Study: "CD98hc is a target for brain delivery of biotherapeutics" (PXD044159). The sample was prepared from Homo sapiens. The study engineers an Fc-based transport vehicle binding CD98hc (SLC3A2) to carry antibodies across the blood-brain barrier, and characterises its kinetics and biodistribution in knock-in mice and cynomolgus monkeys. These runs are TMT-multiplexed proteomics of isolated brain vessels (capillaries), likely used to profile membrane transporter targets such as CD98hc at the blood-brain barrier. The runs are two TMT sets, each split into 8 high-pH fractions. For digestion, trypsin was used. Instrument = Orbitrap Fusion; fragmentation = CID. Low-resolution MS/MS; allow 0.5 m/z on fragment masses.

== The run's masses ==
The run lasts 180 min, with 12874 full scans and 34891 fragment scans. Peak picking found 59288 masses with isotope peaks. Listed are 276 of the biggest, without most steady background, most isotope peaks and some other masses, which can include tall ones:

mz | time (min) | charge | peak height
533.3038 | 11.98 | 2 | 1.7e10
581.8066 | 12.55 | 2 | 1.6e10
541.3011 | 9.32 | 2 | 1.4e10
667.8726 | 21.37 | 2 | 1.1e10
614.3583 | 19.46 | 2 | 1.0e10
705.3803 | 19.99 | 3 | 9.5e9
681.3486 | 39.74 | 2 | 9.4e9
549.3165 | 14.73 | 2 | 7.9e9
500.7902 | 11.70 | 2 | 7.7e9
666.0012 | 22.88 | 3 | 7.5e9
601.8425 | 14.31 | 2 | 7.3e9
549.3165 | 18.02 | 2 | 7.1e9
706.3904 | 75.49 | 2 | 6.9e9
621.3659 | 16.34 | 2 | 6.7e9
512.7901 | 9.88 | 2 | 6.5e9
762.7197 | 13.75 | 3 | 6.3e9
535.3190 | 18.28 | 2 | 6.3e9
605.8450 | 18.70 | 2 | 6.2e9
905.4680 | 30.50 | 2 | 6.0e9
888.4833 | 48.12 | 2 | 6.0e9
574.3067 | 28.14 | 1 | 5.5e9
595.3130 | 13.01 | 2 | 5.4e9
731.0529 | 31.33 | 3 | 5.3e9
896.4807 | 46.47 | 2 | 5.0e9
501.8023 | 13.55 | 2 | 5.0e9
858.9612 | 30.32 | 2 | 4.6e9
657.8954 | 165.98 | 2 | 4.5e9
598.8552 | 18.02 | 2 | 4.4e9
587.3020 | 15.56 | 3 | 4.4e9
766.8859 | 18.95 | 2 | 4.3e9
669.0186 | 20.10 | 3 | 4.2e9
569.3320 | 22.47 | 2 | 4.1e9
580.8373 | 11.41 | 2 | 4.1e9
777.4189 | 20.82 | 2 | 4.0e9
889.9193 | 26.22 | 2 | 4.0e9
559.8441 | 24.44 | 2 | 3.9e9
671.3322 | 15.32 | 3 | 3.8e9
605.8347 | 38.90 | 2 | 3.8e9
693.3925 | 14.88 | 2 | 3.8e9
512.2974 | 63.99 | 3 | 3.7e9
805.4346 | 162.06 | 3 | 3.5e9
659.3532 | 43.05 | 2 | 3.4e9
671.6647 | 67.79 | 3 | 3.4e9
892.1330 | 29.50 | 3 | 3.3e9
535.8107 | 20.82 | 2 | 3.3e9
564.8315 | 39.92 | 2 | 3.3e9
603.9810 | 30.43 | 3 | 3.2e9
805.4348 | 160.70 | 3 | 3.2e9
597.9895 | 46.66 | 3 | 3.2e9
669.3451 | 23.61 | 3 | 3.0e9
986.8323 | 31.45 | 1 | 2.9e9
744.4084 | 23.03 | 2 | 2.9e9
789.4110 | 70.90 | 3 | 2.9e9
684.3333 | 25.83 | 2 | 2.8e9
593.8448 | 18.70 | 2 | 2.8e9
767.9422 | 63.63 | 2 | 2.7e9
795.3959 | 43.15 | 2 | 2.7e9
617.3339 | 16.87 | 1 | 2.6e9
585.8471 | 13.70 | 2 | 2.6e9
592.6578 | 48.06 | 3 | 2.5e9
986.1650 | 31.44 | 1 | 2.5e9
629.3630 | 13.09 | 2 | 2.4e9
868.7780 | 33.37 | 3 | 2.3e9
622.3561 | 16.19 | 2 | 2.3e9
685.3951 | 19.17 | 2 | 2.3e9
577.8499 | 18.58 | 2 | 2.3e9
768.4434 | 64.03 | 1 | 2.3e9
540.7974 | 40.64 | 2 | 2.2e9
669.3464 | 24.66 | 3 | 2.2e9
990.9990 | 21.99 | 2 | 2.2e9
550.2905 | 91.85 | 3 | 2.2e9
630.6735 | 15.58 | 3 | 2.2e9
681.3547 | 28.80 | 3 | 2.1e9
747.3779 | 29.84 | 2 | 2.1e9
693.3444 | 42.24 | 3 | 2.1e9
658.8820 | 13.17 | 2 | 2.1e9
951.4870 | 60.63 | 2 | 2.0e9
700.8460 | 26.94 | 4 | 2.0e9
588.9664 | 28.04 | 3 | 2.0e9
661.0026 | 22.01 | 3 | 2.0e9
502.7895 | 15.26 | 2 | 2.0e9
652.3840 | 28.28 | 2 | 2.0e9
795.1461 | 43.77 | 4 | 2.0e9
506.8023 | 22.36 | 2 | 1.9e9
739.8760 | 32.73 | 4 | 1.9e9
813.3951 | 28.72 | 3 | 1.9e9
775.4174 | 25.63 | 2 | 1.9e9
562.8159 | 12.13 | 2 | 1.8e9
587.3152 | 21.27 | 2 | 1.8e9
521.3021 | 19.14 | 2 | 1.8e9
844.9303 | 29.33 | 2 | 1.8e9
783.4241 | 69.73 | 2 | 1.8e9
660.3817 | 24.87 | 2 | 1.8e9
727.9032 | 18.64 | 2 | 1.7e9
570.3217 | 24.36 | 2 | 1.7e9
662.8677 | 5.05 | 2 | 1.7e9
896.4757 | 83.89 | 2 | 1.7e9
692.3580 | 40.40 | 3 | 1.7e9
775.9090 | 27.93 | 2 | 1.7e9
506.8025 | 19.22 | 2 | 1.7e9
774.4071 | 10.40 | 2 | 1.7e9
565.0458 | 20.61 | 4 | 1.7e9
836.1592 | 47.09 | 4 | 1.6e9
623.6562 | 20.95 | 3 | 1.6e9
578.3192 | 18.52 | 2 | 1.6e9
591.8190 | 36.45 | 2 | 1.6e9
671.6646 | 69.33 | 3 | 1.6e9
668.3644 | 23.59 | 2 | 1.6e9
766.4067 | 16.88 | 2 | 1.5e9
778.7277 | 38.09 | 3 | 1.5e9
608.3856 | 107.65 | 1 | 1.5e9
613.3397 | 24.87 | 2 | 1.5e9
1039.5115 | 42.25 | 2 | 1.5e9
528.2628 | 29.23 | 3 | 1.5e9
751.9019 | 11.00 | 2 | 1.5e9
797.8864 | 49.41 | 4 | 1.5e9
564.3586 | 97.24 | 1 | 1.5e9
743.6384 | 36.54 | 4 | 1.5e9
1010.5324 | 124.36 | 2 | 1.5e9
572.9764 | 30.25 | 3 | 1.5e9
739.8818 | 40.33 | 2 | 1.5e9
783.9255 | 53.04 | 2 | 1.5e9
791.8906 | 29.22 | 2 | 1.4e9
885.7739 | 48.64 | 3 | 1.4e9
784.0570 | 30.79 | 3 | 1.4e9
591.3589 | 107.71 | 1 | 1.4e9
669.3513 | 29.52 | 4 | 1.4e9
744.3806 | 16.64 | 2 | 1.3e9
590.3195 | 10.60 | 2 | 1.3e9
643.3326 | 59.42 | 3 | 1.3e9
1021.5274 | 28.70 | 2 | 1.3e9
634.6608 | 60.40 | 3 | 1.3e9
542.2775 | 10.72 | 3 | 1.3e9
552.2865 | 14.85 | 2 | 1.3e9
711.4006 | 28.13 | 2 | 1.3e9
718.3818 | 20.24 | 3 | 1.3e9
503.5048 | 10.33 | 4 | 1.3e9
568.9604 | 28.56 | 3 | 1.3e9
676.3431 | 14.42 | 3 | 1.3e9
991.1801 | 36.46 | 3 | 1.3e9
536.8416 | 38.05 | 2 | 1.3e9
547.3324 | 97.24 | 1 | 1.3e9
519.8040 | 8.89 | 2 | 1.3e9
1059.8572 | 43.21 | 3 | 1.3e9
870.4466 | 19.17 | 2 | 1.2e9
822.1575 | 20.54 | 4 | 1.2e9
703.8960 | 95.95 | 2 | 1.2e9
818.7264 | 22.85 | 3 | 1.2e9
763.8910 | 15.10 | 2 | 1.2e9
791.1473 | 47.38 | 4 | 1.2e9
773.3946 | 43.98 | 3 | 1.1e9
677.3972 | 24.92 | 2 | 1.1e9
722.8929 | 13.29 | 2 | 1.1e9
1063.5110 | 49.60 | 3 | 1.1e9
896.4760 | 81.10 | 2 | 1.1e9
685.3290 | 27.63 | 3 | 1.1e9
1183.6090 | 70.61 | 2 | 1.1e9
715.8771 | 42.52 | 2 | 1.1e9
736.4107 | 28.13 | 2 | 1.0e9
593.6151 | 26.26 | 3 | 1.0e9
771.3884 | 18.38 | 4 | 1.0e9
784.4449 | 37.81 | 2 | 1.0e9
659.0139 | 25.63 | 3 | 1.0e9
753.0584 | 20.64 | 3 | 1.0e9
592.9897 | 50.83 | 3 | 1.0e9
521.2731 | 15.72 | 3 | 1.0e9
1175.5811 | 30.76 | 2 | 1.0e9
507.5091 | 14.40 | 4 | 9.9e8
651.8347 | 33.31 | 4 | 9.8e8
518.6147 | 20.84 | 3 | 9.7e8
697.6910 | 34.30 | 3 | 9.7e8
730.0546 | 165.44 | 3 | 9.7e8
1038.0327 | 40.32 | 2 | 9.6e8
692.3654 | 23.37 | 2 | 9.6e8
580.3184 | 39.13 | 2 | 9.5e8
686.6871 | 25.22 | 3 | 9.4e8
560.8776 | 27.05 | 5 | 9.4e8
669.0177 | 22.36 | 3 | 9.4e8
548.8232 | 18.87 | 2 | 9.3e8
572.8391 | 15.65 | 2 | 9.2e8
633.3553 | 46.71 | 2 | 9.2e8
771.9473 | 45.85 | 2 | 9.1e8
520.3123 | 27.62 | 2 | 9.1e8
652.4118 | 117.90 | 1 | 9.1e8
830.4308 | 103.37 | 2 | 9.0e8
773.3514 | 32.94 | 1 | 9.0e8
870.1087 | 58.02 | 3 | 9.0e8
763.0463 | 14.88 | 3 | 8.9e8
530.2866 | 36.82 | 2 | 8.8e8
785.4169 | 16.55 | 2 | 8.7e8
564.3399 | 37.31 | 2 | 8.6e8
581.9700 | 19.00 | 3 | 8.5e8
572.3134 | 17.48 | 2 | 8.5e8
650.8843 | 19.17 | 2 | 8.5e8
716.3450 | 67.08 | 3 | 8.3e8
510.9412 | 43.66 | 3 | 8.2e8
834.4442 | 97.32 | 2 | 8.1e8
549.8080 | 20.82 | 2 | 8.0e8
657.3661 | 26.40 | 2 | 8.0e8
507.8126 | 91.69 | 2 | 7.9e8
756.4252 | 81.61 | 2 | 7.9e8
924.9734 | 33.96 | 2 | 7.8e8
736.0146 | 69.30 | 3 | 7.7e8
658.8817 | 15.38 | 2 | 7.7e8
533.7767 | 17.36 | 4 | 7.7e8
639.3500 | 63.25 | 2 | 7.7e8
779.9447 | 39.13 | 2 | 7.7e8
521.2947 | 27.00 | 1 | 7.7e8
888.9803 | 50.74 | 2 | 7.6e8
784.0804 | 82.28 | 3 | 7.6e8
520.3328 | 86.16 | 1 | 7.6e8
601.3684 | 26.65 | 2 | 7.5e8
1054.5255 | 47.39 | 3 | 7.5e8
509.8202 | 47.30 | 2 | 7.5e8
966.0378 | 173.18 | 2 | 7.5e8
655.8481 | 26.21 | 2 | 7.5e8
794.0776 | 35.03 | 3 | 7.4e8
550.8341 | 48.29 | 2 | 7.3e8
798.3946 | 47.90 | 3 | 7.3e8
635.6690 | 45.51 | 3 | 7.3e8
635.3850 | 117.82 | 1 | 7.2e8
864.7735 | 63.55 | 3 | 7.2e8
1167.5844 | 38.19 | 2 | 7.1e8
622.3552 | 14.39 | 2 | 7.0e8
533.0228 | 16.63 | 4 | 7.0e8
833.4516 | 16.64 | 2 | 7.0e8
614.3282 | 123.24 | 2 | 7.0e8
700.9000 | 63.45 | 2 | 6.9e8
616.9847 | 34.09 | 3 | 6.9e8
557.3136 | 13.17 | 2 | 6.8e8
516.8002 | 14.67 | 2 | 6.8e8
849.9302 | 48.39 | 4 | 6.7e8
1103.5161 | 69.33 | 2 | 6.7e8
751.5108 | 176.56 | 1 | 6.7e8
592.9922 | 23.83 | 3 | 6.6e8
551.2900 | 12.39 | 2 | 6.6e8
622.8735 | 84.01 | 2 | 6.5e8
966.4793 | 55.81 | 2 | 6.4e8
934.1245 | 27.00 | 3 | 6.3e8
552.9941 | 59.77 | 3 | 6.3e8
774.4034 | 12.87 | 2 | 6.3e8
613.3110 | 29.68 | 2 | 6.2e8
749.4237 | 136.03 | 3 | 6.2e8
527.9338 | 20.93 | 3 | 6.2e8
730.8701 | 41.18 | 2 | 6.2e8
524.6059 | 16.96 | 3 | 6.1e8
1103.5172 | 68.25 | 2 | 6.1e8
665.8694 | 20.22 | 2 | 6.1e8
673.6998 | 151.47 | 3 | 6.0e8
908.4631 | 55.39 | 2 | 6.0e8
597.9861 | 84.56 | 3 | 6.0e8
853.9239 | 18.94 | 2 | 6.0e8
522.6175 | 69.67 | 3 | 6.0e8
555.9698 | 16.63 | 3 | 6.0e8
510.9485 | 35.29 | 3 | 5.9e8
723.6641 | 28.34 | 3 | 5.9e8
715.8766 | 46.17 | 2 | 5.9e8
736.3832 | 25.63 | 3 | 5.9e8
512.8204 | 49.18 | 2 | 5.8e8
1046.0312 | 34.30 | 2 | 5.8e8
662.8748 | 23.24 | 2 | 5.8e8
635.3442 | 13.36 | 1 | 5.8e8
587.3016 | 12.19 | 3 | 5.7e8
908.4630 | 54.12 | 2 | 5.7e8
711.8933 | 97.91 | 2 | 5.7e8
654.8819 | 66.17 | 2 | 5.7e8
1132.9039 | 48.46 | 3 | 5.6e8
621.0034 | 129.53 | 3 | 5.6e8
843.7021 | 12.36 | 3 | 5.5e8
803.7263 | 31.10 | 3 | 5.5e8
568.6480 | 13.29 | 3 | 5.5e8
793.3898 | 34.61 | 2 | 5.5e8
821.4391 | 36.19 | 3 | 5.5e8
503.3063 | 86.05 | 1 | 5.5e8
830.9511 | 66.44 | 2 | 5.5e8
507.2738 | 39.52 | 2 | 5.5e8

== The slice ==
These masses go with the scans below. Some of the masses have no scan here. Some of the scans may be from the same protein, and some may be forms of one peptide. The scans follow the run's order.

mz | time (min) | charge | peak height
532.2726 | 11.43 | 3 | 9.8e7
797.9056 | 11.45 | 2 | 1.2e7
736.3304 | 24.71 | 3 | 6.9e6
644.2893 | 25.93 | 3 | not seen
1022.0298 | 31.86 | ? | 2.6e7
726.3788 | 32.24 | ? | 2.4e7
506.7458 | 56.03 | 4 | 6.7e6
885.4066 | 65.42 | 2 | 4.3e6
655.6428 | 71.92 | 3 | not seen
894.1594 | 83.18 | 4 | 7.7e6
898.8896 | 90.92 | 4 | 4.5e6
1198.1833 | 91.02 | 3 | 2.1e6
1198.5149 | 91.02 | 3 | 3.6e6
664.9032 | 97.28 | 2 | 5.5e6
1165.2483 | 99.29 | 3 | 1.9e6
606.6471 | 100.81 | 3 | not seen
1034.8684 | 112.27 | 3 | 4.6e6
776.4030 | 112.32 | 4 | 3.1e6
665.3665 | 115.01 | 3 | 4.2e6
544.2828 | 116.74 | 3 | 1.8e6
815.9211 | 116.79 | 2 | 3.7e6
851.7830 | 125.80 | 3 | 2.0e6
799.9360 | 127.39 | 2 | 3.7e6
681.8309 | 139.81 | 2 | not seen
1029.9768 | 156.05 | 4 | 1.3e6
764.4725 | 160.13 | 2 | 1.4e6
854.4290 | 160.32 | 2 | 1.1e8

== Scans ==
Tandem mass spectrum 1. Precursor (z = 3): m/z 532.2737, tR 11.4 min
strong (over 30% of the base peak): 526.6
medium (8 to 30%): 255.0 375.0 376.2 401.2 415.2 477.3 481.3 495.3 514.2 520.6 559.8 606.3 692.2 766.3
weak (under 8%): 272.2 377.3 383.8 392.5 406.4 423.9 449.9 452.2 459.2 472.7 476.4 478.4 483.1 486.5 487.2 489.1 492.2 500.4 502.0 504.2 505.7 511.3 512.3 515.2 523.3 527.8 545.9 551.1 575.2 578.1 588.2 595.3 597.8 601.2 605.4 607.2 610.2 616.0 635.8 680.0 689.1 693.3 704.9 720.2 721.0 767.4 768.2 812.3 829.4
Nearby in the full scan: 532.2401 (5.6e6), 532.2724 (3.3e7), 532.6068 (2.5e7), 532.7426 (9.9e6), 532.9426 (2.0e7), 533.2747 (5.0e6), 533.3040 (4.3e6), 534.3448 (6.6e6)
Top candidate: [TMT6plex]-GYAGNHC[Carbamidomethyl]ETK[TMT6plex]
ID confidence: 99%
Protein: Lactadherin (MFGE8, Q08431)
Peak assignments: 376.2 is y(1) | 377.3 is y(1) M+1 | 415.2 is b(6)++ | 452.2 is y(5)++ | 477.3 is y(2) | 478.4 is y(2) M+1 | 495.3 is b(7)++ | 526.6 is prec-H2O+++ | 559.8 is b(8)++ | 606.3 is y(3) | 607.2 is y(3) M+1 | 610.2 is b(9)++ | 692.2 is b(5) | 693.3 is b(5) M+1 | 766.3 is y(4) | 767.4 is y(4) M+1 | 829.4 is b(6)

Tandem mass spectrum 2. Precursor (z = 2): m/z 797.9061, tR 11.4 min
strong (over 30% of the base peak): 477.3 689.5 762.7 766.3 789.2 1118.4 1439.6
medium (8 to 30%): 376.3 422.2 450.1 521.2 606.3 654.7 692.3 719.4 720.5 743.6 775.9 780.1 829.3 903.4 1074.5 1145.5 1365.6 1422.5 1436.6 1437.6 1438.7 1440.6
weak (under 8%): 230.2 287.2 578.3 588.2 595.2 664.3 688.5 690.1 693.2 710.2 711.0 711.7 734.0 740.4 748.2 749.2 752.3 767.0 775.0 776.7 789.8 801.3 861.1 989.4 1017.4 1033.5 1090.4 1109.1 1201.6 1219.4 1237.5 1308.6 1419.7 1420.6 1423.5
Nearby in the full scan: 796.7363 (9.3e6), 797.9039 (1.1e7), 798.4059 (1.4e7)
The same neutral mass as scan 1, in a different charge state and at about the same time. The peaks in common include that scan's b(5), b(6), y(1), y(2), y(3) and y(4).
Top candidate: [TMT6plex]-GYAGNHC[Carbamidomethyl]ETK[TMT6plex]
ID confidence: 99%
Protein: Lactadherin (MFGE8, Q08431)
Peak assignments: 287.2 is b(1) | 376.3 is y(1) | 422.2 is a(2) | 450.1 is b(2) | 477.3 is y(2) | 521.2 is b(3) | 578.3 is b(4) | 588.2 is y(3)-H2O | 606.3 is y(3) | 654.7 is y(9)++ | 664.3 is a(5) | 692.3 is b(5) | 693.2 is b(5) M+1 | 766.3 is y(4) | 789.2 is prec-H2O++ | 801.3 is a(6) | 829.3 is b(6) | 903.4 is y(5) | 989.4 is b(7) | 1017.4 is y(6) | 1074.5 is y(7) | 1090.4 is a(8) | 1118.4 is b(8) | 1145.5 is y(8) | 1201.6 is b(9)-H2O | 1219.4 is b(9) | 1308.6 is y(9)

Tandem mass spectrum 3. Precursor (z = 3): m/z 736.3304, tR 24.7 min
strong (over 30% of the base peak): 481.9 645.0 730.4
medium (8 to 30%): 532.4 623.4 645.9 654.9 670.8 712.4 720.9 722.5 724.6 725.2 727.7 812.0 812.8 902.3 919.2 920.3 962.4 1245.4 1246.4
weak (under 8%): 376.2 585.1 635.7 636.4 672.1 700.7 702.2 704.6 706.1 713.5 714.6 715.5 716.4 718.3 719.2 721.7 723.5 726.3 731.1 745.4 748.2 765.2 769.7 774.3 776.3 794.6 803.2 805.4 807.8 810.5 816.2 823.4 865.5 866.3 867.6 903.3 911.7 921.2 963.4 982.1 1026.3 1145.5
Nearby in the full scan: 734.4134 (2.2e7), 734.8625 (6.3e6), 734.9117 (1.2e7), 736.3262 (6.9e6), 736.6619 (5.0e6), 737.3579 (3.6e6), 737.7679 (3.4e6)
Top candidate: C[Carbamidomethyl]SSSYYGNPQTPGGSC[Carbamidomethyl]QK[TMT6plex]
ID confidence: 90%
Protein: Laminin subunit alpha-1 (LAMA1, P25391)
Peak assignments: 481.9 is y(7)++ | 532.4 is y(8)++ | 585.1 is b(5) | 623.4 is b(11)++ | 645.0 is y(10)++ | 748.2 is b(6) | 805.4 is b(7) | 812.0 is y(13)++ | 865.5 is y(6) | 902.3 is b(8)-NH3 | 903.3 is b(8)-NH3 M+1 | 919.2 is b(8) | 920.3 is b(8) M+1 | 962.4 is y(7) | 963.4 is y(7) M+1 | 1245.4 is b(11)

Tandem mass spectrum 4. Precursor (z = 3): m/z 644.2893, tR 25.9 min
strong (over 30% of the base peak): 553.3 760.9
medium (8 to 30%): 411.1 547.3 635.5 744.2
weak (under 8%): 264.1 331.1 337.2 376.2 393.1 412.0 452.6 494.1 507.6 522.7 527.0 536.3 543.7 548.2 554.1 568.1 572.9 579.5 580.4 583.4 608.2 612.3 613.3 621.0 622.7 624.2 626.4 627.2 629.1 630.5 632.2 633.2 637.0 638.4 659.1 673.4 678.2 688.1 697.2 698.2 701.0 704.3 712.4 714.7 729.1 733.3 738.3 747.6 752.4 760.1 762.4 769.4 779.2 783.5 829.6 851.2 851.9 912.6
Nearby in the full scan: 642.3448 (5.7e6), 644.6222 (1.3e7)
Top candidate: SWHPEEFNC[Carbamidomethyl]AHC[Carbamidomethyl]K[TMT6plex]
ID confidence: 99%
Protein: PDZ and LIM domain protein 5 (PDLIM5, Q96HC4)
Peak assignments: 376.2 is y(1) | 393.1 is b(3)-H2O | 411.1 is b(3) | 412.0 is b(3) M+1 | 536.3 is y(2) | 547.3 is y(11)-H2O+++ | 553.3 is y(11)+++ | 583.4 is y(7)++ | 673.4 is y(3) | 698.2 is b(11)++ | 712.4 is y(9)++ | 744.2 is y(4) | 760.9 is y(10)++

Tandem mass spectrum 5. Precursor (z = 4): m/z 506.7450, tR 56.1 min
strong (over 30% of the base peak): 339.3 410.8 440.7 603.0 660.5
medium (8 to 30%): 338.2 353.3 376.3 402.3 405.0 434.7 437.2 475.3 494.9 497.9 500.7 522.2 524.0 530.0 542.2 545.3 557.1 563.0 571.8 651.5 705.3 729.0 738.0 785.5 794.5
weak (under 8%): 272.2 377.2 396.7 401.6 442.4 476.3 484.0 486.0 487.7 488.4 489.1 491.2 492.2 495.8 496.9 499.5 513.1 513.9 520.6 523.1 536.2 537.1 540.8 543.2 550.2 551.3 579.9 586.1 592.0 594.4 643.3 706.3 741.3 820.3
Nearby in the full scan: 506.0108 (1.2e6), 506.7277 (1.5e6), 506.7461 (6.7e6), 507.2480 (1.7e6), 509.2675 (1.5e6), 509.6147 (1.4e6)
Top candidate: no peptide assigned

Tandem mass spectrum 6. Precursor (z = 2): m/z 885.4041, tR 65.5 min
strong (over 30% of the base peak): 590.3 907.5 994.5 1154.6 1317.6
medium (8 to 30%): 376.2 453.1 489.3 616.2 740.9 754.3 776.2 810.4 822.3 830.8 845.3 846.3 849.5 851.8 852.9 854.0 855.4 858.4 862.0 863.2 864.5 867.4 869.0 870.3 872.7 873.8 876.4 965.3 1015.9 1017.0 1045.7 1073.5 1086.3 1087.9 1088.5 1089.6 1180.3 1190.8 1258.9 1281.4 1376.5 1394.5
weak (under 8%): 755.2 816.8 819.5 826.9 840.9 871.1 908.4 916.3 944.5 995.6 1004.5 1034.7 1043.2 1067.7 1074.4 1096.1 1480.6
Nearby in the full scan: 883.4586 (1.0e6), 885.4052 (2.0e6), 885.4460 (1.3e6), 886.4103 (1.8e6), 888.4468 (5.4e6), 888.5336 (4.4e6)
Top candidate: C[Carbamidomethyl]EYYC[Carbamidomethyl]SPGYTLK[TMT6plex]
ID confidence: 99%
Protein: Sushi repeat-containing protein SRPX (SRPX, P78539)
Peak assignments: 376.2 is y(1) | 453.1 is b(3) | 489.3 is y(2) | 590.3 is y(3) | 616.2 is b(4) | 740.9 is y(10)++ | 776.2 is b(5) | 810.4 is y(5) | 845.3 is b(6)-H2O | 846.3 is b(6)-H2O M+1 | 863.2 is b(6) | 876.4 is prec-H2O++ | 907.5 is y(6) | 908.4 is y(6) M+1 | 994.5 is y(7) | 995.6 is y(7) M+1 | 1154.6 is y(8) | 1180.3 is b(9) | 1281.4 is b(10) | 1317.6 is y(9) | 1376.5 is b(11)-H2O | 1394.5 is b(11) | 1480.6 is y(10)

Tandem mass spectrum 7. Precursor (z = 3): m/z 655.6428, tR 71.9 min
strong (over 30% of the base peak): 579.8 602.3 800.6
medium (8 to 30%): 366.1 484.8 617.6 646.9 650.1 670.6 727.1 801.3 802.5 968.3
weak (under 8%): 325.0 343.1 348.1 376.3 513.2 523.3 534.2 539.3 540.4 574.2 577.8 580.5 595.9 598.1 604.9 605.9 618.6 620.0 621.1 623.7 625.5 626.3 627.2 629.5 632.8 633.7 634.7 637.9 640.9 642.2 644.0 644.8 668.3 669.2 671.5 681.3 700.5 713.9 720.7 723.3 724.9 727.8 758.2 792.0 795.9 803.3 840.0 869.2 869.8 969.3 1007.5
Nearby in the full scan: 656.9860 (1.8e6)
Top candidate: DLHFLMEC[Carbamidomethyl]NHEYK[TMT6plex]
ID confidence: 99%
Protein: Sorting nexin-9 (SNX9, Q9Y5X1)
Peak assignments: 348.1 is b(3)-H2O | 366.1 is b(3) | 376.3 is y(1) | 513.2 is b(4) | 539.3 is y(2) | 540.4 is y(6)++ | 579.8 is y(11)+++ | 604.9 is y(7)++ | 617.6 is y(12)+++ | 626.3 is b(5) | 627.2 is b(5) M+1 | 668.3 is y(3) | 669.2 is y(3) M+1 | 670.6 is y(8)++ | 713.9 is b(11)++ | 727.1 is y(9)++ | 800.6 is y(10)++

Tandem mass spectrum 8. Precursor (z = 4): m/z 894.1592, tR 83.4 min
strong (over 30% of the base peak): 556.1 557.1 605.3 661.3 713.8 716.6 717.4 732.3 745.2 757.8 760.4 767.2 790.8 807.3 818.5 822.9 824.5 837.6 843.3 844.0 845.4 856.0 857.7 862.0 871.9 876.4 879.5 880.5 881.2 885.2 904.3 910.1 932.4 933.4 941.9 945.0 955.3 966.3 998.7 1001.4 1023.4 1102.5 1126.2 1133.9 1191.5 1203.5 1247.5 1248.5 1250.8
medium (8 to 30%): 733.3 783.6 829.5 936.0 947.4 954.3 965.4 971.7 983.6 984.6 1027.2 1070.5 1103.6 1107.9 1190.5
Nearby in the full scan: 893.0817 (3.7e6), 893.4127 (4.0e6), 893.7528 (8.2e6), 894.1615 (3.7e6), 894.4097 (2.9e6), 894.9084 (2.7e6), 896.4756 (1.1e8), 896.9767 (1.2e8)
Top candidate: [TMT6plex]-MVQEQC[Carbamidomethyl]C[Carbamidomethyl]HSQLEELHC[Carbamidomethyl]ATGISLANEQDR selected as M+1
ID confidence: 85%
Close rivals: something else, probability 15%
Protein: Fibulin-1 (FBLN1, P23142)
Peak assignments: 661.3 is y(5) | 717.4 is b(4) | 732.3 is y(6) | 733.3 is y(6) M+1 | 845.4 is y(7) or b(5) | 932.4 is y(8) | 933.4 is y(8) M+1 | 945.0 is b(13)++ | 971.7 is b(23)+++ or y(17)++ | 1001.4 is b(14)++ | 1102.5 is y(10) | 1103.6 is y(10) M+1 | 1203.5 is y(11)

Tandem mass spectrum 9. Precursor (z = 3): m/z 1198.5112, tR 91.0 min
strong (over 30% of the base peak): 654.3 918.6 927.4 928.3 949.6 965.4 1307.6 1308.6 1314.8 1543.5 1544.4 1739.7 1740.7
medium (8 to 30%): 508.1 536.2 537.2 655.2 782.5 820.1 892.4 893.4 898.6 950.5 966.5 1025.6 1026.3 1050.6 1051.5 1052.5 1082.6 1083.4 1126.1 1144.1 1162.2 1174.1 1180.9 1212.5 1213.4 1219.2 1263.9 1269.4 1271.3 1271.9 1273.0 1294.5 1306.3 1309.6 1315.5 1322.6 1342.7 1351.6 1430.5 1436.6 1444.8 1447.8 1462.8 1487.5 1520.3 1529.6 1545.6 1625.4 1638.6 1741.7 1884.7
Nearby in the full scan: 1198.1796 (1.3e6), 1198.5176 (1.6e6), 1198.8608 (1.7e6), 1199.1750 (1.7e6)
Top candidate: [TMT6plex]-DYPTC[Carbamidomethyl]VSC[Carbamidomethyl]GC[Carbamidomethyl]N[Deamidated]PVGSASDEPC[Carbamidomethyl]TGPC[Carbamidomethyl]VC[Carbamidomethyl]K[TMT6plex]
ID confidence: 80%
Close rivals: something else, probability 20%
Protein: Laminin subunit alpha-1 (LAMA1, P25391), if the peptide is right
Peak assignments: 536.2 is y(2) | 654.3 is y(9)++ | 892.4 is y(5) | 893.4 is y(5) M+1 | 927.4 is y(15)++ | 949.6 is y(6) | 950.5 is y(6) M+1 | 965.4 is b(6) | 966.5 is b(6) M+1 | 1025.6 is y(17)++ | 1050.6 is y(7) | 1052.5 is b(7) | 1083.4 is y(18)++ | 1144.1 is b(19)++ | 1212.5 is b(8) | 1213.4 is b(8) M+1 | 1269.4 is b(9) | 1307.6 is y(9) | 1314.8 is y(22)++ | 1342.7 is b(23)-H2O++ | 1351.6 is b(23)++ | 1436.6 is y(10) | 1444.8 is y(24)++ | 1529.6 is b(26)++ | 1543.5 is y(26)++ | 1625.4 is y(27)++ | 1638.6 is y(12) | 1740.7 is b(13) | 1741.7 is b(13) M+1 | 1884.7 is b(15)

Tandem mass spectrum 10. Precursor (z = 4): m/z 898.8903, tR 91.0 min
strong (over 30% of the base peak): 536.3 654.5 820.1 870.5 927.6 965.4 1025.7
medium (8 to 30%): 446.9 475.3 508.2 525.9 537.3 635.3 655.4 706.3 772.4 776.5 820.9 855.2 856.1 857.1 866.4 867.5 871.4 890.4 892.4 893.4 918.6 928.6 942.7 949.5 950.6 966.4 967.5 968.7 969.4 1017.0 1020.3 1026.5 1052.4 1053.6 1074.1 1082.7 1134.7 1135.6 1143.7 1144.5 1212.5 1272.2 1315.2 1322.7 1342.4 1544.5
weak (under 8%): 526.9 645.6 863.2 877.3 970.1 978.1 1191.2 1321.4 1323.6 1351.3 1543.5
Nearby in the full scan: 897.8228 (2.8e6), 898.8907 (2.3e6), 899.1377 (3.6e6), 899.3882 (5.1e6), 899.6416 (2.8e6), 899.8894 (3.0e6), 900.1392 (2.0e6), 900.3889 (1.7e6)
Top candidate: [TMT6plex]-DYPTC[Carbamidomethyl]VSC[Carbamidomethyl]GC[Carbamidomethyl]NPVGSASDEPC[Carbamidomethyl]TGPC[Carbamidomethyl]VC[Carbamidomethyl]K[TMT6plex]
ID confidence: 99%
Protein: Laminin subunit alpha-1 (LAMA1, P25391)
Peak assignments: 446.9 is y(5)++ | 475.3 is y(6)++ | 508.2 is b(2) | 525.9 is y(7)++ | 536.3 is y(2) | 537.3 is y(2) M+1 | 635.3 is y(3) | 654.5 is y(9)++ | 706.3 is b(4) | 776.5 is y(11)++ | 820.1 is y(12)++ | 866.4 is b(5) | 870.5 is b(13)++ | 892.4 is y(5) | 893.4 is y(5) M+1 | 927.6 is y(15)++ | 942.7 is b(15)++ | 949.5 is y(6) | 950.6 is y(6) M+1 | 965.4 is b(6) | 966.4 is b(6) M+1 | 978.1 is b(16)++ | 1025.7 is y(17)++ | 1052.4 is b(7) | 1053.6 is b(7) M+1 | 1082.7 is y(18)++ | 1134.7 is b(19)-H2O++ | 1143.7 is b(19)++ | 1191.2 is y(20)++ | 1212.5 is b(8) | 1272.2 is b(21)++ | 1322.7 is b(22)++ | 1351.3 is b(23)++ | 1543.5 is b(11)

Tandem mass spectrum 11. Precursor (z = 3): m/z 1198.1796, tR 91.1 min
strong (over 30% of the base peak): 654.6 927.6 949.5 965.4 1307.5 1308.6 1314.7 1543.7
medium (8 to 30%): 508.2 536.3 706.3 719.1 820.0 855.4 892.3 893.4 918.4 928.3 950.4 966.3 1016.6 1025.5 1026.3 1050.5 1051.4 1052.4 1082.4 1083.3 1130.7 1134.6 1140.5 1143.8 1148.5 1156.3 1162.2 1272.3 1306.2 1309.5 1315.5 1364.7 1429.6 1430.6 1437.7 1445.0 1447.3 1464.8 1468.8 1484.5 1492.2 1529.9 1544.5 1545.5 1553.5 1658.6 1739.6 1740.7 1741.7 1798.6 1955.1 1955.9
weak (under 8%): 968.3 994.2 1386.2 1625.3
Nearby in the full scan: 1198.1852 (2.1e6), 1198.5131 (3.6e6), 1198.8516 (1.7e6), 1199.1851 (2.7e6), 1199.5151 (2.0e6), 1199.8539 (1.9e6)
Same neutral mass as scan 10, in a different charge state and at about the same time. Recurring here: that scan's y(2), y(5), y(6), y(9)++, y(12)++, y(15)++, y(17)++ and y(18)++.
Top candidate: [TMT6plex]-DYPTC[Carbamidomethyl]VSC[Carbamidomethyl]GC[Carbamidomethyl]NPVGSASDEPC[Carbamidomethyl]TGPC[Carbamidomethyl]VC[Carbamidomethyl]K[TMT6plex]
ID confidence: 99%
Protein: Laminin subunit alpha-1 (LAMA1, P25391)
Peak assignments: 508.2 is b(2) | 536.3 is y(2) | 654.6 is y(9)++ | 706.3 is b(4) | 820.0 is y(12)++ | 855.4 is y(13)++ | 892.3 is y(5) | 893.4 is y(5) M+1 | 918.4 is y(15)-H2O++ | 927.6 is y(15)++ | 949.5 is y(6) | 950.4 is y(6) M+1 | 965.4 is b(6) | 966.3 is b(6) M+1 | 1016.6 is y(17)-H2O++ | 1025.5 is y(17)++ | 1050.5 is y(7) | 1051.4 is y(7) M+1 | 1052.4 is b(7) | 1082.4 is y(18)++ | 1134.6 is b(19)-H2O++ | 1143.8 is b(19)++ | 1272.3 is b(21)++ | 1307.5 is y(9) | 1308.6 is y(9) M+1 | 1314.7 is y(22)++ | 1429.6 is b(10) | 1739.6 is b(13) | 1740.7 is b(13) M+1

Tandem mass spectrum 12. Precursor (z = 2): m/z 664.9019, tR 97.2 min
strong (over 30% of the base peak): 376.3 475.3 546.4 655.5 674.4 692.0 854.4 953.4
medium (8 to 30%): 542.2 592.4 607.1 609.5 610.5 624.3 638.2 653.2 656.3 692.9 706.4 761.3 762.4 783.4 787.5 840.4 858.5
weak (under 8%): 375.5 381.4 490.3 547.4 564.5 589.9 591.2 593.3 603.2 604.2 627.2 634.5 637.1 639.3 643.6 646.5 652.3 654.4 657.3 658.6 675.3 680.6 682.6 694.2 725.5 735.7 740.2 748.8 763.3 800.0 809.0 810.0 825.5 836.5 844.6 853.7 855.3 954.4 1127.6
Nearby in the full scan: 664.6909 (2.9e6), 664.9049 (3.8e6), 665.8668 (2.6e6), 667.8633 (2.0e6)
Top candidate: LLDEAIQAVK[TMT6plex]
ID confidence: 99%
Protein: Vacuolar protein sorting-associated protein 35 (VPS35, Q96QK1)
Peak assignments: 376.3 is y(1) | 475.3 is y(2) | 542.2 is b(5) | 546.4 is y(3) | 547.4 is y(3) M+1 | 674.4 is y(4) | 675.3 is y(4) M+1 | 783.4 is b(7) | 787.5 is y(5) | 836.5 is b(8)-H2O | 854.4 is b(8) | 855.3 is b(8) M+1 | 858.5 is y(6) | 953.4 is b(9) | 954.4 is b(9) M+1

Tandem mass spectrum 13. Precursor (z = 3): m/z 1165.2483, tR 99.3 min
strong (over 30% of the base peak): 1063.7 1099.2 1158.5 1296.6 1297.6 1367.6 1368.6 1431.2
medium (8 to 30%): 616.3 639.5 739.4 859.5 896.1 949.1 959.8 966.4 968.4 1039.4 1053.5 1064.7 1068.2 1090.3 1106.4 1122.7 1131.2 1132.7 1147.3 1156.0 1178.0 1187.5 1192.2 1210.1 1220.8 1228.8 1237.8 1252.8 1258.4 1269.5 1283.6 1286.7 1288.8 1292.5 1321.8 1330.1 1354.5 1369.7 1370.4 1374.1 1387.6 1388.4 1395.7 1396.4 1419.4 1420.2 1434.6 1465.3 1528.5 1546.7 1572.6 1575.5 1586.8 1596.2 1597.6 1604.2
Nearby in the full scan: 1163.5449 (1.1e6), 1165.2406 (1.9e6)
Top candidate: [TMT6plex]-ISNSATYSGSVAPAN[Deamidated]SALGQTQPSDQDTLVQR
ID confidence: 30%
Close rivals: [TMT6plex]-ISN[Deamidated]SATYSGSVAPANSALGQTQPSDQDTLVQR, probability 20%; [TMT6plex]-ISNSATYSGSVAPANSALGQTQPSDQDTLVQR selected as M+1, probability 15%; something else, probability 35%
Protein: PDZ and LIM domain protein 5 (PDLIM5, Q96HC4), if the peptide is right
Peak assignments, assuming the first: 616.3 is y(5) | 859.5 is y(7) | 896.1 is b(17)-H2O++ | 966.4 is b(7) | 1053.5 is b(8) | 1063.7 is y(20)++ | 1099.2 is y(21)++ | 1158.5 is y(10) | 1286.7 is y(11) | 1296.6 is b(11) | 1297.6 is b(11) M+1 | 1367.6 is b(12) | 1368.6 is b(12) M+1 | 1387.6 is y(12) | 1546.7 is b(29)++ | 1572.6 is y(14) | 1596.2 is b(30)++

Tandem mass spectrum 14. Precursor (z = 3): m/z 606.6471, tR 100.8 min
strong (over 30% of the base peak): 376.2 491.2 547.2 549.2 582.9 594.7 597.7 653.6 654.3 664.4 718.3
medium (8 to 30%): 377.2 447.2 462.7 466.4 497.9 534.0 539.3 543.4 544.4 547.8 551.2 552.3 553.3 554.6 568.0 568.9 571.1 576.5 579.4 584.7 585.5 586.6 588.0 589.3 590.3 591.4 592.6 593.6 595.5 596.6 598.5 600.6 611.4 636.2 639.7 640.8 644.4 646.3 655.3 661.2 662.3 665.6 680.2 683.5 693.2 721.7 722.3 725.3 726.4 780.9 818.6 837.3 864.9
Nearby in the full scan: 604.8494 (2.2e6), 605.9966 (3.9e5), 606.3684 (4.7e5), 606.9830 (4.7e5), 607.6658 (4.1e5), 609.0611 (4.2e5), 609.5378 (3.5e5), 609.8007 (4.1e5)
Top candidate: LHEWEDALVAYDK[TMT6plex]
ID confidence: 55%
Close rivals: something else, probability 45%
Protein: Serine/threonine-protein kinase mTOR (MTOR, P42345), if the peptide is right
Peak assignments: 376.2 is y(1) | 377.2 is y(1) M+1 | 491.2 is y(2) | 497.9 is b(8)++ | 547.2 is b(9)++ | 582.9 is b(10)++ | 654.3 is y(3) | 655.3 is y(3) M+1 | 664.4 is b(11)++ | 725.3 is y(4) | 726.4 is y(4) M+1

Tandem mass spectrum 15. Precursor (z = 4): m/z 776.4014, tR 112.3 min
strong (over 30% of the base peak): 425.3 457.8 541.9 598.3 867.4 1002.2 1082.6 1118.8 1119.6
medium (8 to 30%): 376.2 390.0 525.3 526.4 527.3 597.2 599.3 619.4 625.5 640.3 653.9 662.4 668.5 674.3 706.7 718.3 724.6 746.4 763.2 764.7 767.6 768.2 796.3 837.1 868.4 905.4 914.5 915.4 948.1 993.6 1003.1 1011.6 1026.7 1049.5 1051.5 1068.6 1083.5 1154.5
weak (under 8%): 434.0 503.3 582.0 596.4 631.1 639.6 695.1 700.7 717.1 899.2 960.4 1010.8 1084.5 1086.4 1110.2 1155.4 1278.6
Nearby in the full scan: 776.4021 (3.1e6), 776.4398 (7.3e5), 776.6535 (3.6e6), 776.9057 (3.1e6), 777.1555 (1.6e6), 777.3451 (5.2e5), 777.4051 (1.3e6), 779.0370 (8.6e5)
Top candidate: [TMT6plex]-PAEAPTAPSPAQTLENSEPAPVSQLQSR
ID confidence: 90%
Protein: Septin-9 (SEPTIN9, Q9UHD8)
Peak assignments: 457.8 is y(8)++ | 503.3 is y(4) | 527.3 is b(3) | 541.9 is y(10)++ | 598.3 is b(4) | 599.3 is b(4) M+1 | 718.3 is y(6) | 796.3 is b(6) | 837.1 is b(15)-H2O++ | 867.4 is b(7) | 868.4 is b(7) M+1 | 914.5 is y(8) | 915.4 is y(8) M+1 | 1002.2 is b(18)-H2O++ | 1026.7 is y(19)++ | 1051.5 is b(9) | 1082.6 is y(10) | 1083.5 is y(10) M+1 | 1118.8 is y(21)++ | 1154.5 is y(22)++

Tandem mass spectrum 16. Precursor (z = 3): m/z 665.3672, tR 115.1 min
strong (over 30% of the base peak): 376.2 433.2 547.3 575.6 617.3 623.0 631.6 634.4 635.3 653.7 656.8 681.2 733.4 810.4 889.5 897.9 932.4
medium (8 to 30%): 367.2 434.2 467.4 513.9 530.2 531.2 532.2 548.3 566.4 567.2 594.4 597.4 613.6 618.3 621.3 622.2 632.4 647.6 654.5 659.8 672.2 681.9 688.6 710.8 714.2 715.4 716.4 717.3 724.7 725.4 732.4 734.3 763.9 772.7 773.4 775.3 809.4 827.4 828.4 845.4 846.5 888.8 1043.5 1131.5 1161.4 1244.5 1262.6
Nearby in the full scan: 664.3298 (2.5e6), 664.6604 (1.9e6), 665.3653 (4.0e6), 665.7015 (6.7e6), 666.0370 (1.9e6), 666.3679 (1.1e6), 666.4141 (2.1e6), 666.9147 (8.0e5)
Top candidate: TVTETSLLSESLVSNGK[TMT6plex]
ID confidence: 99%
Protein: Laminin subunit alpha-1 (LAMA1, P25391)
Peak assignments: 376.2 is y(1) | 433.2 is y(2) | 434.2 is y(2) M+1 | 532.2 is b(5) | 547.3 is y(3) | 575.6 is y(9)++ | 617.3 is y(4)-NH3 | 631.6 is b(12)++ or y(10)++ | 634.4 is y(4) | 635.3 is y(4) M+1 | 681.2 is b(13)++ | 688.6 is y(11)++ | 715.4 is y(5)-H2O or b(14)-H2O++ | 724.7 is b(14)++ | 733.4 is y(5) | 734.3 is y(5) M+1 | 810.4 is b(16)++ | 827.4 is b(8)-H2O | 828.4 is b(8)-H2O M+1 | 845.4 is b(8) | 846.5 is y(6) | 897.9 is y(15)++ | 932.4 is b(9) | 1043.5 is b(10)-H2O | 1262.6 is y(10)

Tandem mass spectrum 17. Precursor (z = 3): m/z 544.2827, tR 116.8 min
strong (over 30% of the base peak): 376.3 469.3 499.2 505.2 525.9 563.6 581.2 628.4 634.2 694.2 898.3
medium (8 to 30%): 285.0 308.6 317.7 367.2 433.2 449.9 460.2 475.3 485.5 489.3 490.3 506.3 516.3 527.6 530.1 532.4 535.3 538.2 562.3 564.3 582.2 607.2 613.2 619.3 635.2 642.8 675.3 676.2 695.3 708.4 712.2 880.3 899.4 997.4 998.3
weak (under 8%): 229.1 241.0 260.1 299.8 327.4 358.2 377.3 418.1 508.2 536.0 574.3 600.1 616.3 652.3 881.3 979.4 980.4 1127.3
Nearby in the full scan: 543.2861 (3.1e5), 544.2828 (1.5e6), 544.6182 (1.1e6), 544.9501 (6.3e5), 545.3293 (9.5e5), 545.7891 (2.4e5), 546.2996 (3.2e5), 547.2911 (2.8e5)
Top candidate: NTMAYIGFVEEK[TMT6plex]
ID confidence: 99%
Protein: PDZ and LIM domain protein 5 (PDLIM5, Q96HC4)
Peak assignments: 317.7 is y(3)++ | 358.2 is y(1)-H2O | 367.2 is y(4)++ or b(7)-H2O++ | 376.3 is y(1) | 377.3 is y(1) M+1 | 418.1 is b(4) | 449.9 is b(8)++ | 460.2 is y(6)-H2O++ | 469.3 is y(6)++ | 490.3 is b(9)-H2O++ | 499.2 is b(9)++ | 505.2 is y(2) | 506.3 is y(2) M+1 | 525.9 is y(7)++ | 538.2 is prec-H2O+++ | 563.6 is b(10)++ | 581.2 is b(5) | 582.2 is b(5) M+1 | 607.2 is y(8)++ | 616.3 is y(3)-H2O | 619.3 is b(11)-H2O++ | 628.4 is b(11)++ | 634.2 is y(3) | 635.2 is y(3) M+1 | 642.8 is y(9)++ | 694.2 is b(6) | 695.3 is b(6) M+1 | 708.4 is y(10)++ | 898.3 is b(8) | 899.4 is b(8) M+1 | 979.4 is b(9)-H2O | 980.4 is b(9)-NH3 | 997.4 is b(9) | 998.3 is b(9) M+1

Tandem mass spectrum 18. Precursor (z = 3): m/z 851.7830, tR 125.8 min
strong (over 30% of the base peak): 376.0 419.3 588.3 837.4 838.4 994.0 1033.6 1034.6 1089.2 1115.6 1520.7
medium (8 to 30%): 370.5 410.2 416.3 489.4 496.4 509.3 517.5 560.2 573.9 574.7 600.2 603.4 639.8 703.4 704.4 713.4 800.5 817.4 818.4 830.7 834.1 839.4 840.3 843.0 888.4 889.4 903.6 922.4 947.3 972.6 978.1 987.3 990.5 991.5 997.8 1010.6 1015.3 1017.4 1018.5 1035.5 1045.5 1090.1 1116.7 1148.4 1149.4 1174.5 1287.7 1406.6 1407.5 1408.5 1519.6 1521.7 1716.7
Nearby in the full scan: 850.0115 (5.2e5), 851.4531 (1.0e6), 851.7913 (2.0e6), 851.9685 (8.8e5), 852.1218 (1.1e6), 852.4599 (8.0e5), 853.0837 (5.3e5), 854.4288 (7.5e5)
Top candidate: [TMT6plex]-SQDSGIAEMEELPVPHNIK[TMT6plex] selected as M+1
ID confidence: 65%
Close rivals: something else, probability 35%
Protein: Phytanoyl-CoA hydroxylase-interacting protein-like (PHYHIPL, Q96FC7), if the peptide is right
Peak assignments: 419.3 is y(5)++ | 489.4 is y(2) | 509.3 is b(8)++ | 517.5 is y(7)++ | 560.2 is b(3) | 603.4 is y(3) | 704.4 is b(5) | 817.4 is b(6) | 818.4 is b(6) M+1 | 837.4 is y(5) | 838.4 is y(5) M+1 | 888.4 is b(7) | 889.4 is b(7) M+1 | 1017.4 is b(8) | 1033.6 is y(7) | 1045.5 is y(17)-H2O++ | 1089.2 is b(18)++ | 1148.4 is b(9) | 1406.6 is b(11) | 1519.6 is b(12)

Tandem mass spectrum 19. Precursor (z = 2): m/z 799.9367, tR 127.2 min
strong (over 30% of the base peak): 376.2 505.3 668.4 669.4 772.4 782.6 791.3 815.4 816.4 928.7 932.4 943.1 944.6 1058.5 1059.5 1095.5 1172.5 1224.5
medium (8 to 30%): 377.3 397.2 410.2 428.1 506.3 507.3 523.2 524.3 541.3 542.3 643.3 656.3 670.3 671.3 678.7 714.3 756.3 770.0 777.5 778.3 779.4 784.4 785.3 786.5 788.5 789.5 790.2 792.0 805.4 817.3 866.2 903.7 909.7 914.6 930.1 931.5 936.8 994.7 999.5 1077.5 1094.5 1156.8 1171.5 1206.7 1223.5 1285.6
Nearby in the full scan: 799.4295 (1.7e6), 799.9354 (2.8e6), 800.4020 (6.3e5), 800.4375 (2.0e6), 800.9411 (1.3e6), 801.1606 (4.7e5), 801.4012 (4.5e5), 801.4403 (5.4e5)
Top candidate: TAAALLDQFYEK[TMT6plex]
ID confidence: 99%
Protein: Sushi repeat-containing protein SRPX (SRPX, P78539)
Peak assignments: 376.2 is y(1) | 377.3 is y(1) M+1 | 410.2 is b(5)-H2O | 428.1 is b(5) | 505.3 is y(2) | 523.2 is b(6)-H2O | 541.3 is b(6) | 656.3 is b(7) | 668.4 is y(3) | 784.4 is b(8) | 815.4 is y(4) | 931.5 is b(9) | 1058.5 is y(6) | 1077.5 is b(10)-NH3 | 1094.5 is b(10) | 1171.5 is y(7) | 1223.5 is b(11)

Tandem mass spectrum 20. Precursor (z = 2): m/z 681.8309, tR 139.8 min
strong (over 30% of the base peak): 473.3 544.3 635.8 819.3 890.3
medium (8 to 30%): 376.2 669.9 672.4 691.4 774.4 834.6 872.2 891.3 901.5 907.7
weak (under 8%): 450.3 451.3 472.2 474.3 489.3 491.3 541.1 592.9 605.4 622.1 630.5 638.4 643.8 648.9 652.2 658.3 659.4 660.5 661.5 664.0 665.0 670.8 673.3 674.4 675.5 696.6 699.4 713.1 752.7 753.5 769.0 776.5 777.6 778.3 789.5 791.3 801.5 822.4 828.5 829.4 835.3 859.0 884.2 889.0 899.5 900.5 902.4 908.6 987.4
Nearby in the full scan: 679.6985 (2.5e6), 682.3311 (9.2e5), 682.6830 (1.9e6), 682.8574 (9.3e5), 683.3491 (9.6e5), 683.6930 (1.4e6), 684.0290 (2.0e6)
Top candidate: DYFDMFAPK[TMT6plex]
ID confidence: 95%
Protein: Paxillin (PXN, P49023)
Peak assignments: 376.2 is y(1) | 473.3 is y(2) | 474.3 is y(2) M+1 | 541.1 is b(4) | 544.3 is y(3) | 691.4 is y(4) | 791.3 is a(6) | 819.3 is b(6) | 822.4 is y(5) | 872.2 is b(7)-H2O | 890.3 is b(7) | 891.3 is b(7) M+1 | 987.4 is b(8)

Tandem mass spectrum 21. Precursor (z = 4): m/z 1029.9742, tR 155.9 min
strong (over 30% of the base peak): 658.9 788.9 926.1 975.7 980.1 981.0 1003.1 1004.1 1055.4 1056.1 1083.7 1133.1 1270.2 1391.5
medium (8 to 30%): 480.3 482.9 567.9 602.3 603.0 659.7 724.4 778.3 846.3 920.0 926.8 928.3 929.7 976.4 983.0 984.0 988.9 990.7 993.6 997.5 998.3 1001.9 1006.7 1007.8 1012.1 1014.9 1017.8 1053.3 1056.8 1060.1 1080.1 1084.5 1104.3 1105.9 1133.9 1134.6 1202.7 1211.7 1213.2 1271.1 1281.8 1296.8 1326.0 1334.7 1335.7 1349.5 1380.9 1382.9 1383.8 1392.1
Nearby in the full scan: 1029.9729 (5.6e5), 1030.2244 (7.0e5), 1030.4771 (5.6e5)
Top candidate: [TMT6plex]-LHPEEEVASLLENC[Carbamidomethyl]VC[Carbamidomethyl]PPGTVGFSC[Carbamidomethyl]QDC[Carbamidomethyl]APGYHR selected as M+2
ID confidence: 50%
Close rivals: [TMT6plex]-LHPEEEVASLLEN[Deamidated]C[Carbamidomethyl]VC[Carbamidomethyl]PPGTVGFSC[Carbamidomethyl]QDC[Carbamidomethyl]APGYHR selected as M+1, probability 30%; [TMT6plex]-LHPEEEVASLLENC[Carbamidomethyl]VC[Carbamidomethyl]PPGTVGFSC[Carbamidomethyl]Q[Deamidated]DC[Carbamidomethyl]APGYHR selected as M+1, probability 5%
Protein: Laminin subunit alpha-1 (LAMA1, P25391)
Peak assignments, assuming the first: 480.3 is b(2) | 482.9 is b(6)++ | 567.9 is b(8)++ | 724.4 is b(11)++ | 788.9 is b(12)++ | 926.1 is b(14)++ | 975.7 is b(15)++ | 1055.4 is b(16)++ | 1083.7 is y(19)++ | 1104.3 is b(17)++ | 1133.1 is y(20)++ | 1134.6 is b(8) | 1213.2 is y(21)++ | 1270.2 is y(22)++ | 1334.7 is b(10) or y(23)++ | 1391.5 is y(24)++

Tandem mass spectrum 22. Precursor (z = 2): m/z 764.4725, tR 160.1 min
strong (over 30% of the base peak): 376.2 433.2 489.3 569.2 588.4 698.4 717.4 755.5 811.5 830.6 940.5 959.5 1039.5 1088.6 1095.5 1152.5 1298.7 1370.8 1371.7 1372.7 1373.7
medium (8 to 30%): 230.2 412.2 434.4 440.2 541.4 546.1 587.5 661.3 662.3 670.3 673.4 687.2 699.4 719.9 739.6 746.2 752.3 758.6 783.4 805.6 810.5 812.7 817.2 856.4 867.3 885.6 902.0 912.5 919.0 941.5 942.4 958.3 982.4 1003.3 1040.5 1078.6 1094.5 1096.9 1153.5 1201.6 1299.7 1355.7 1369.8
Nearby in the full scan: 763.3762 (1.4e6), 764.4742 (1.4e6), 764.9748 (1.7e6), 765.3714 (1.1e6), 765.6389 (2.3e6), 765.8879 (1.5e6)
Top candidate: [TMT6plex]-PLEELEVLK[TMT6plex]
ID confidence: 99%
Protein: Laminin subunit alpha-1 (LAMA1, P25391)
Peak assignments: 376.2 is y(1) | 412.2 is a(2) | 440.2 is b(2) | 489.3 is y(2) | 541.4 is a(3) | 569.2 is b(3) | 588.4 is y(3) | 698.4 is b(4) | 717.4 is y(4) | 755.5 is prec-H2O++ | 783.4 is a(5) | 811.5 is b(5) | 812.7 is b(5) M+1 | 830.6 is y(5) | 940.5 is b(6) | 959.5 is y(6) | 1039.5 is b(7) | 1040.5 is b(7) M+1 | 1088.6 is y(7) | 1152.5 is b(8) | 1153.5 is b(8) M+1 | 1201.6 is y(8)

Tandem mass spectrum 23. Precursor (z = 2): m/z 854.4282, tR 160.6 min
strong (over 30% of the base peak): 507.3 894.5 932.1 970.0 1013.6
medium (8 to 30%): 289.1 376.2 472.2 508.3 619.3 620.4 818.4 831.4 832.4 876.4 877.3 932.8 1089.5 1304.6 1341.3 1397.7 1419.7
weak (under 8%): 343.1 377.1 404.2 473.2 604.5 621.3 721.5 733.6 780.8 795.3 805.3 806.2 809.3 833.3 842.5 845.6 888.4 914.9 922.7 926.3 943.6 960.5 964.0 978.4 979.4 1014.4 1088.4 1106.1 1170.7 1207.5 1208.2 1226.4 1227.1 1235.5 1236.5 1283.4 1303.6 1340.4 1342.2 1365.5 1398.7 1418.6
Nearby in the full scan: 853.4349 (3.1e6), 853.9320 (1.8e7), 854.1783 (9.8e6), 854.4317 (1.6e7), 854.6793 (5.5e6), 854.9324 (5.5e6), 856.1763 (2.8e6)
Top candidate: no peptide assigned

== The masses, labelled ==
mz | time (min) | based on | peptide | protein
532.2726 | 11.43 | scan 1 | [TMT6plex]-GYAGNHC[Carbamidomethyl]ETK[TMT6plex] | MFGE8
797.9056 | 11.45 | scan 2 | [TMT6plex]-GYAGNHC[Carbamidomethyl]ETK[TMT6plex] | MFGE8
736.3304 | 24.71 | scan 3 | C[Carbamidomethyl]SSSYYGNPQTPGGSC[Carbamidomethyl]QK[TMT6plex] | LAMA1
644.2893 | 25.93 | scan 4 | SWHPEEFNC[Carbamidomethyl]AHC[Carbamidomethyl]K[TMT6plex] | PDLIM5
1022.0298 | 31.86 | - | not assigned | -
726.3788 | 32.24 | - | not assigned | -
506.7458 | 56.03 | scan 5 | not assigned | -
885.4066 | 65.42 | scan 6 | C[Carbamidomethyl]EYYC[Carbamidomethyl]SPGYTLK[TMT6plex] | SRPX
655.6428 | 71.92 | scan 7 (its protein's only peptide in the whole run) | DLHFLMEC[Carbamidomethyl]NHEYK[TMT6plex] | SNX9 (rests on one peptide)
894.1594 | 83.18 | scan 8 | [TMT6plex]-MVQEQC[Carbamidomethyl]C[Carbamidomethyl]HSQLEELHC[Carbamidomethyl]ATGISLANEQDR selected as M+1 | FBLN1
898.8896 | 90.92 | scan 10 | [TMT6plex]-DYPTC[Carbamidomethyl]VSC[Carbamidomethyl]GC[Carbamidomethyl]NPVGSASDEPC[Carbamidomethyl]TGPC[Carbamidomethyl]VC[Carbamidomethyl]K[TMT6plex] | LAMA1
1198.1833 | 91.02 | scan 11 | [TMT6plex]-DYPTC[Carbamidomethyl]VSC[Carbamidomethyl]GC[Carbamidomethyl]NPVGSASDEPC[Carbamidomethyl]TGPC[Carbamidomethyl]VC[Carbamidomethyl]K[TMT6plex] | LAMA1
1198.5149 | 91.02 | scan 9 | [TMT6plex]-DYPTC[Carbamidomethyl]VSC[Carbamidomethyl]GC[Carbamidomethyl]N[Deamidated]PVGSASDEPC[Carbamidomethyl]TGPC[Carbamidomethyl]VC[Carbamidomethyl]K[TMT6plex] (uncertain) | LAMA1, if the peptide is right
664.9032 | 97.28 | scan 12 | LLDEAIQAVK[TMT6plex] | VPS35
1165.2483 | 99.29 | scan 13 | [TMT6plex]-ISNSATYSGSVAPAN[Deamidated]SALGQTQPSDQDTLVQR (only a guess) | PDLIM5, if the peptide is right
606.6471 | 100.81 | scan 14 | LHEWEDALVAYDK[TMT6plex] (uncertain) | MTOR, if the peptide is right
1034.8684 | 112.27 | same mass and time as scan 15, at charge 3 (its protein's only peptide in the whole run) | [TMT6plex]-PAEAPTAPSPAQTLENSEPAPVSQLQSR | SEPTIN9 (rests on one peptide)
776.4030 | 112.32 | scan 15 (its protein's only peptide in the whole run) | [TMT6plex]-PAEAPTAPSPAQTLENSEPAPVSQLQSR | SEPTIN9 (rests on one peptide)
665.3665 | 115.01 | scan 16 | TVTETSLLSESLVSNGK[TMT6plex] | LAMA1
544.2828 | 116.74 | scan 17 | NTMAYIGFVEEK[TMT6plex] | PDLIM5
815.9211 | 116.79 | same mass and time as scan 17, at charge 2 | NTMAYIGFVEEK[TMT6plex] | PDLIM5
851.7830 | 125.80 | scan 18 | [TMT6plex]-SQDSGIAEMEELPVPHNIK[TMT6plex] selected as M+1 (uncertain) | PHYHIPL, if the peptide is right
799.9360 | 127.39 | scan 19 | TAAALLDQFYEK[TMT6plex] | SRPX
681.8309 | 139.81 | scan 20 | DYFDMFAPK[TMT6plex] | PXN
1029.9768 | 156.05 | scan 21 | [TMT6plex]-LHPEEEVASLLENC[Carbamidomethyl]VC[Carbamidomethyl]PPGTVGFSC[Carbamidomethyl]QDC[Carbamidomethyl]APGYHR selected as M+2 (uncertain) | LAMA1
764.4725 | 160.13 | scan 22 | [TMT6plex]-PLEELEVLK[TMT6plex] | LAMA1
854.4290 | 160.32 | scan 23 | not assigned | -

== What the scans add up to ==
- Scans 3, 10, 11, 16, 21 and 22: 5 peptides of Laminin subunit alpha-1 (LAMA1, P25391). These scans cover residues 447-474, 1349-1382, 1491-1508, 1739-1747 and 1926-1942 of its 3075 residues. Scan 9 may belong here too.
- Scans 4 and 17: 2 peptides of PDZ and LIM domain protein 5 (PDLIM5, Q96HC4). These scans cover residues 438-462 of its 596 residues. Scan 13 may belong here too.
- Scans 6 and 19: 2 peptides of Sushi repeat-containing protein SRPX (SRPX, P78539). These scans cover residues 143-154 and 328-339 of its 464 residues.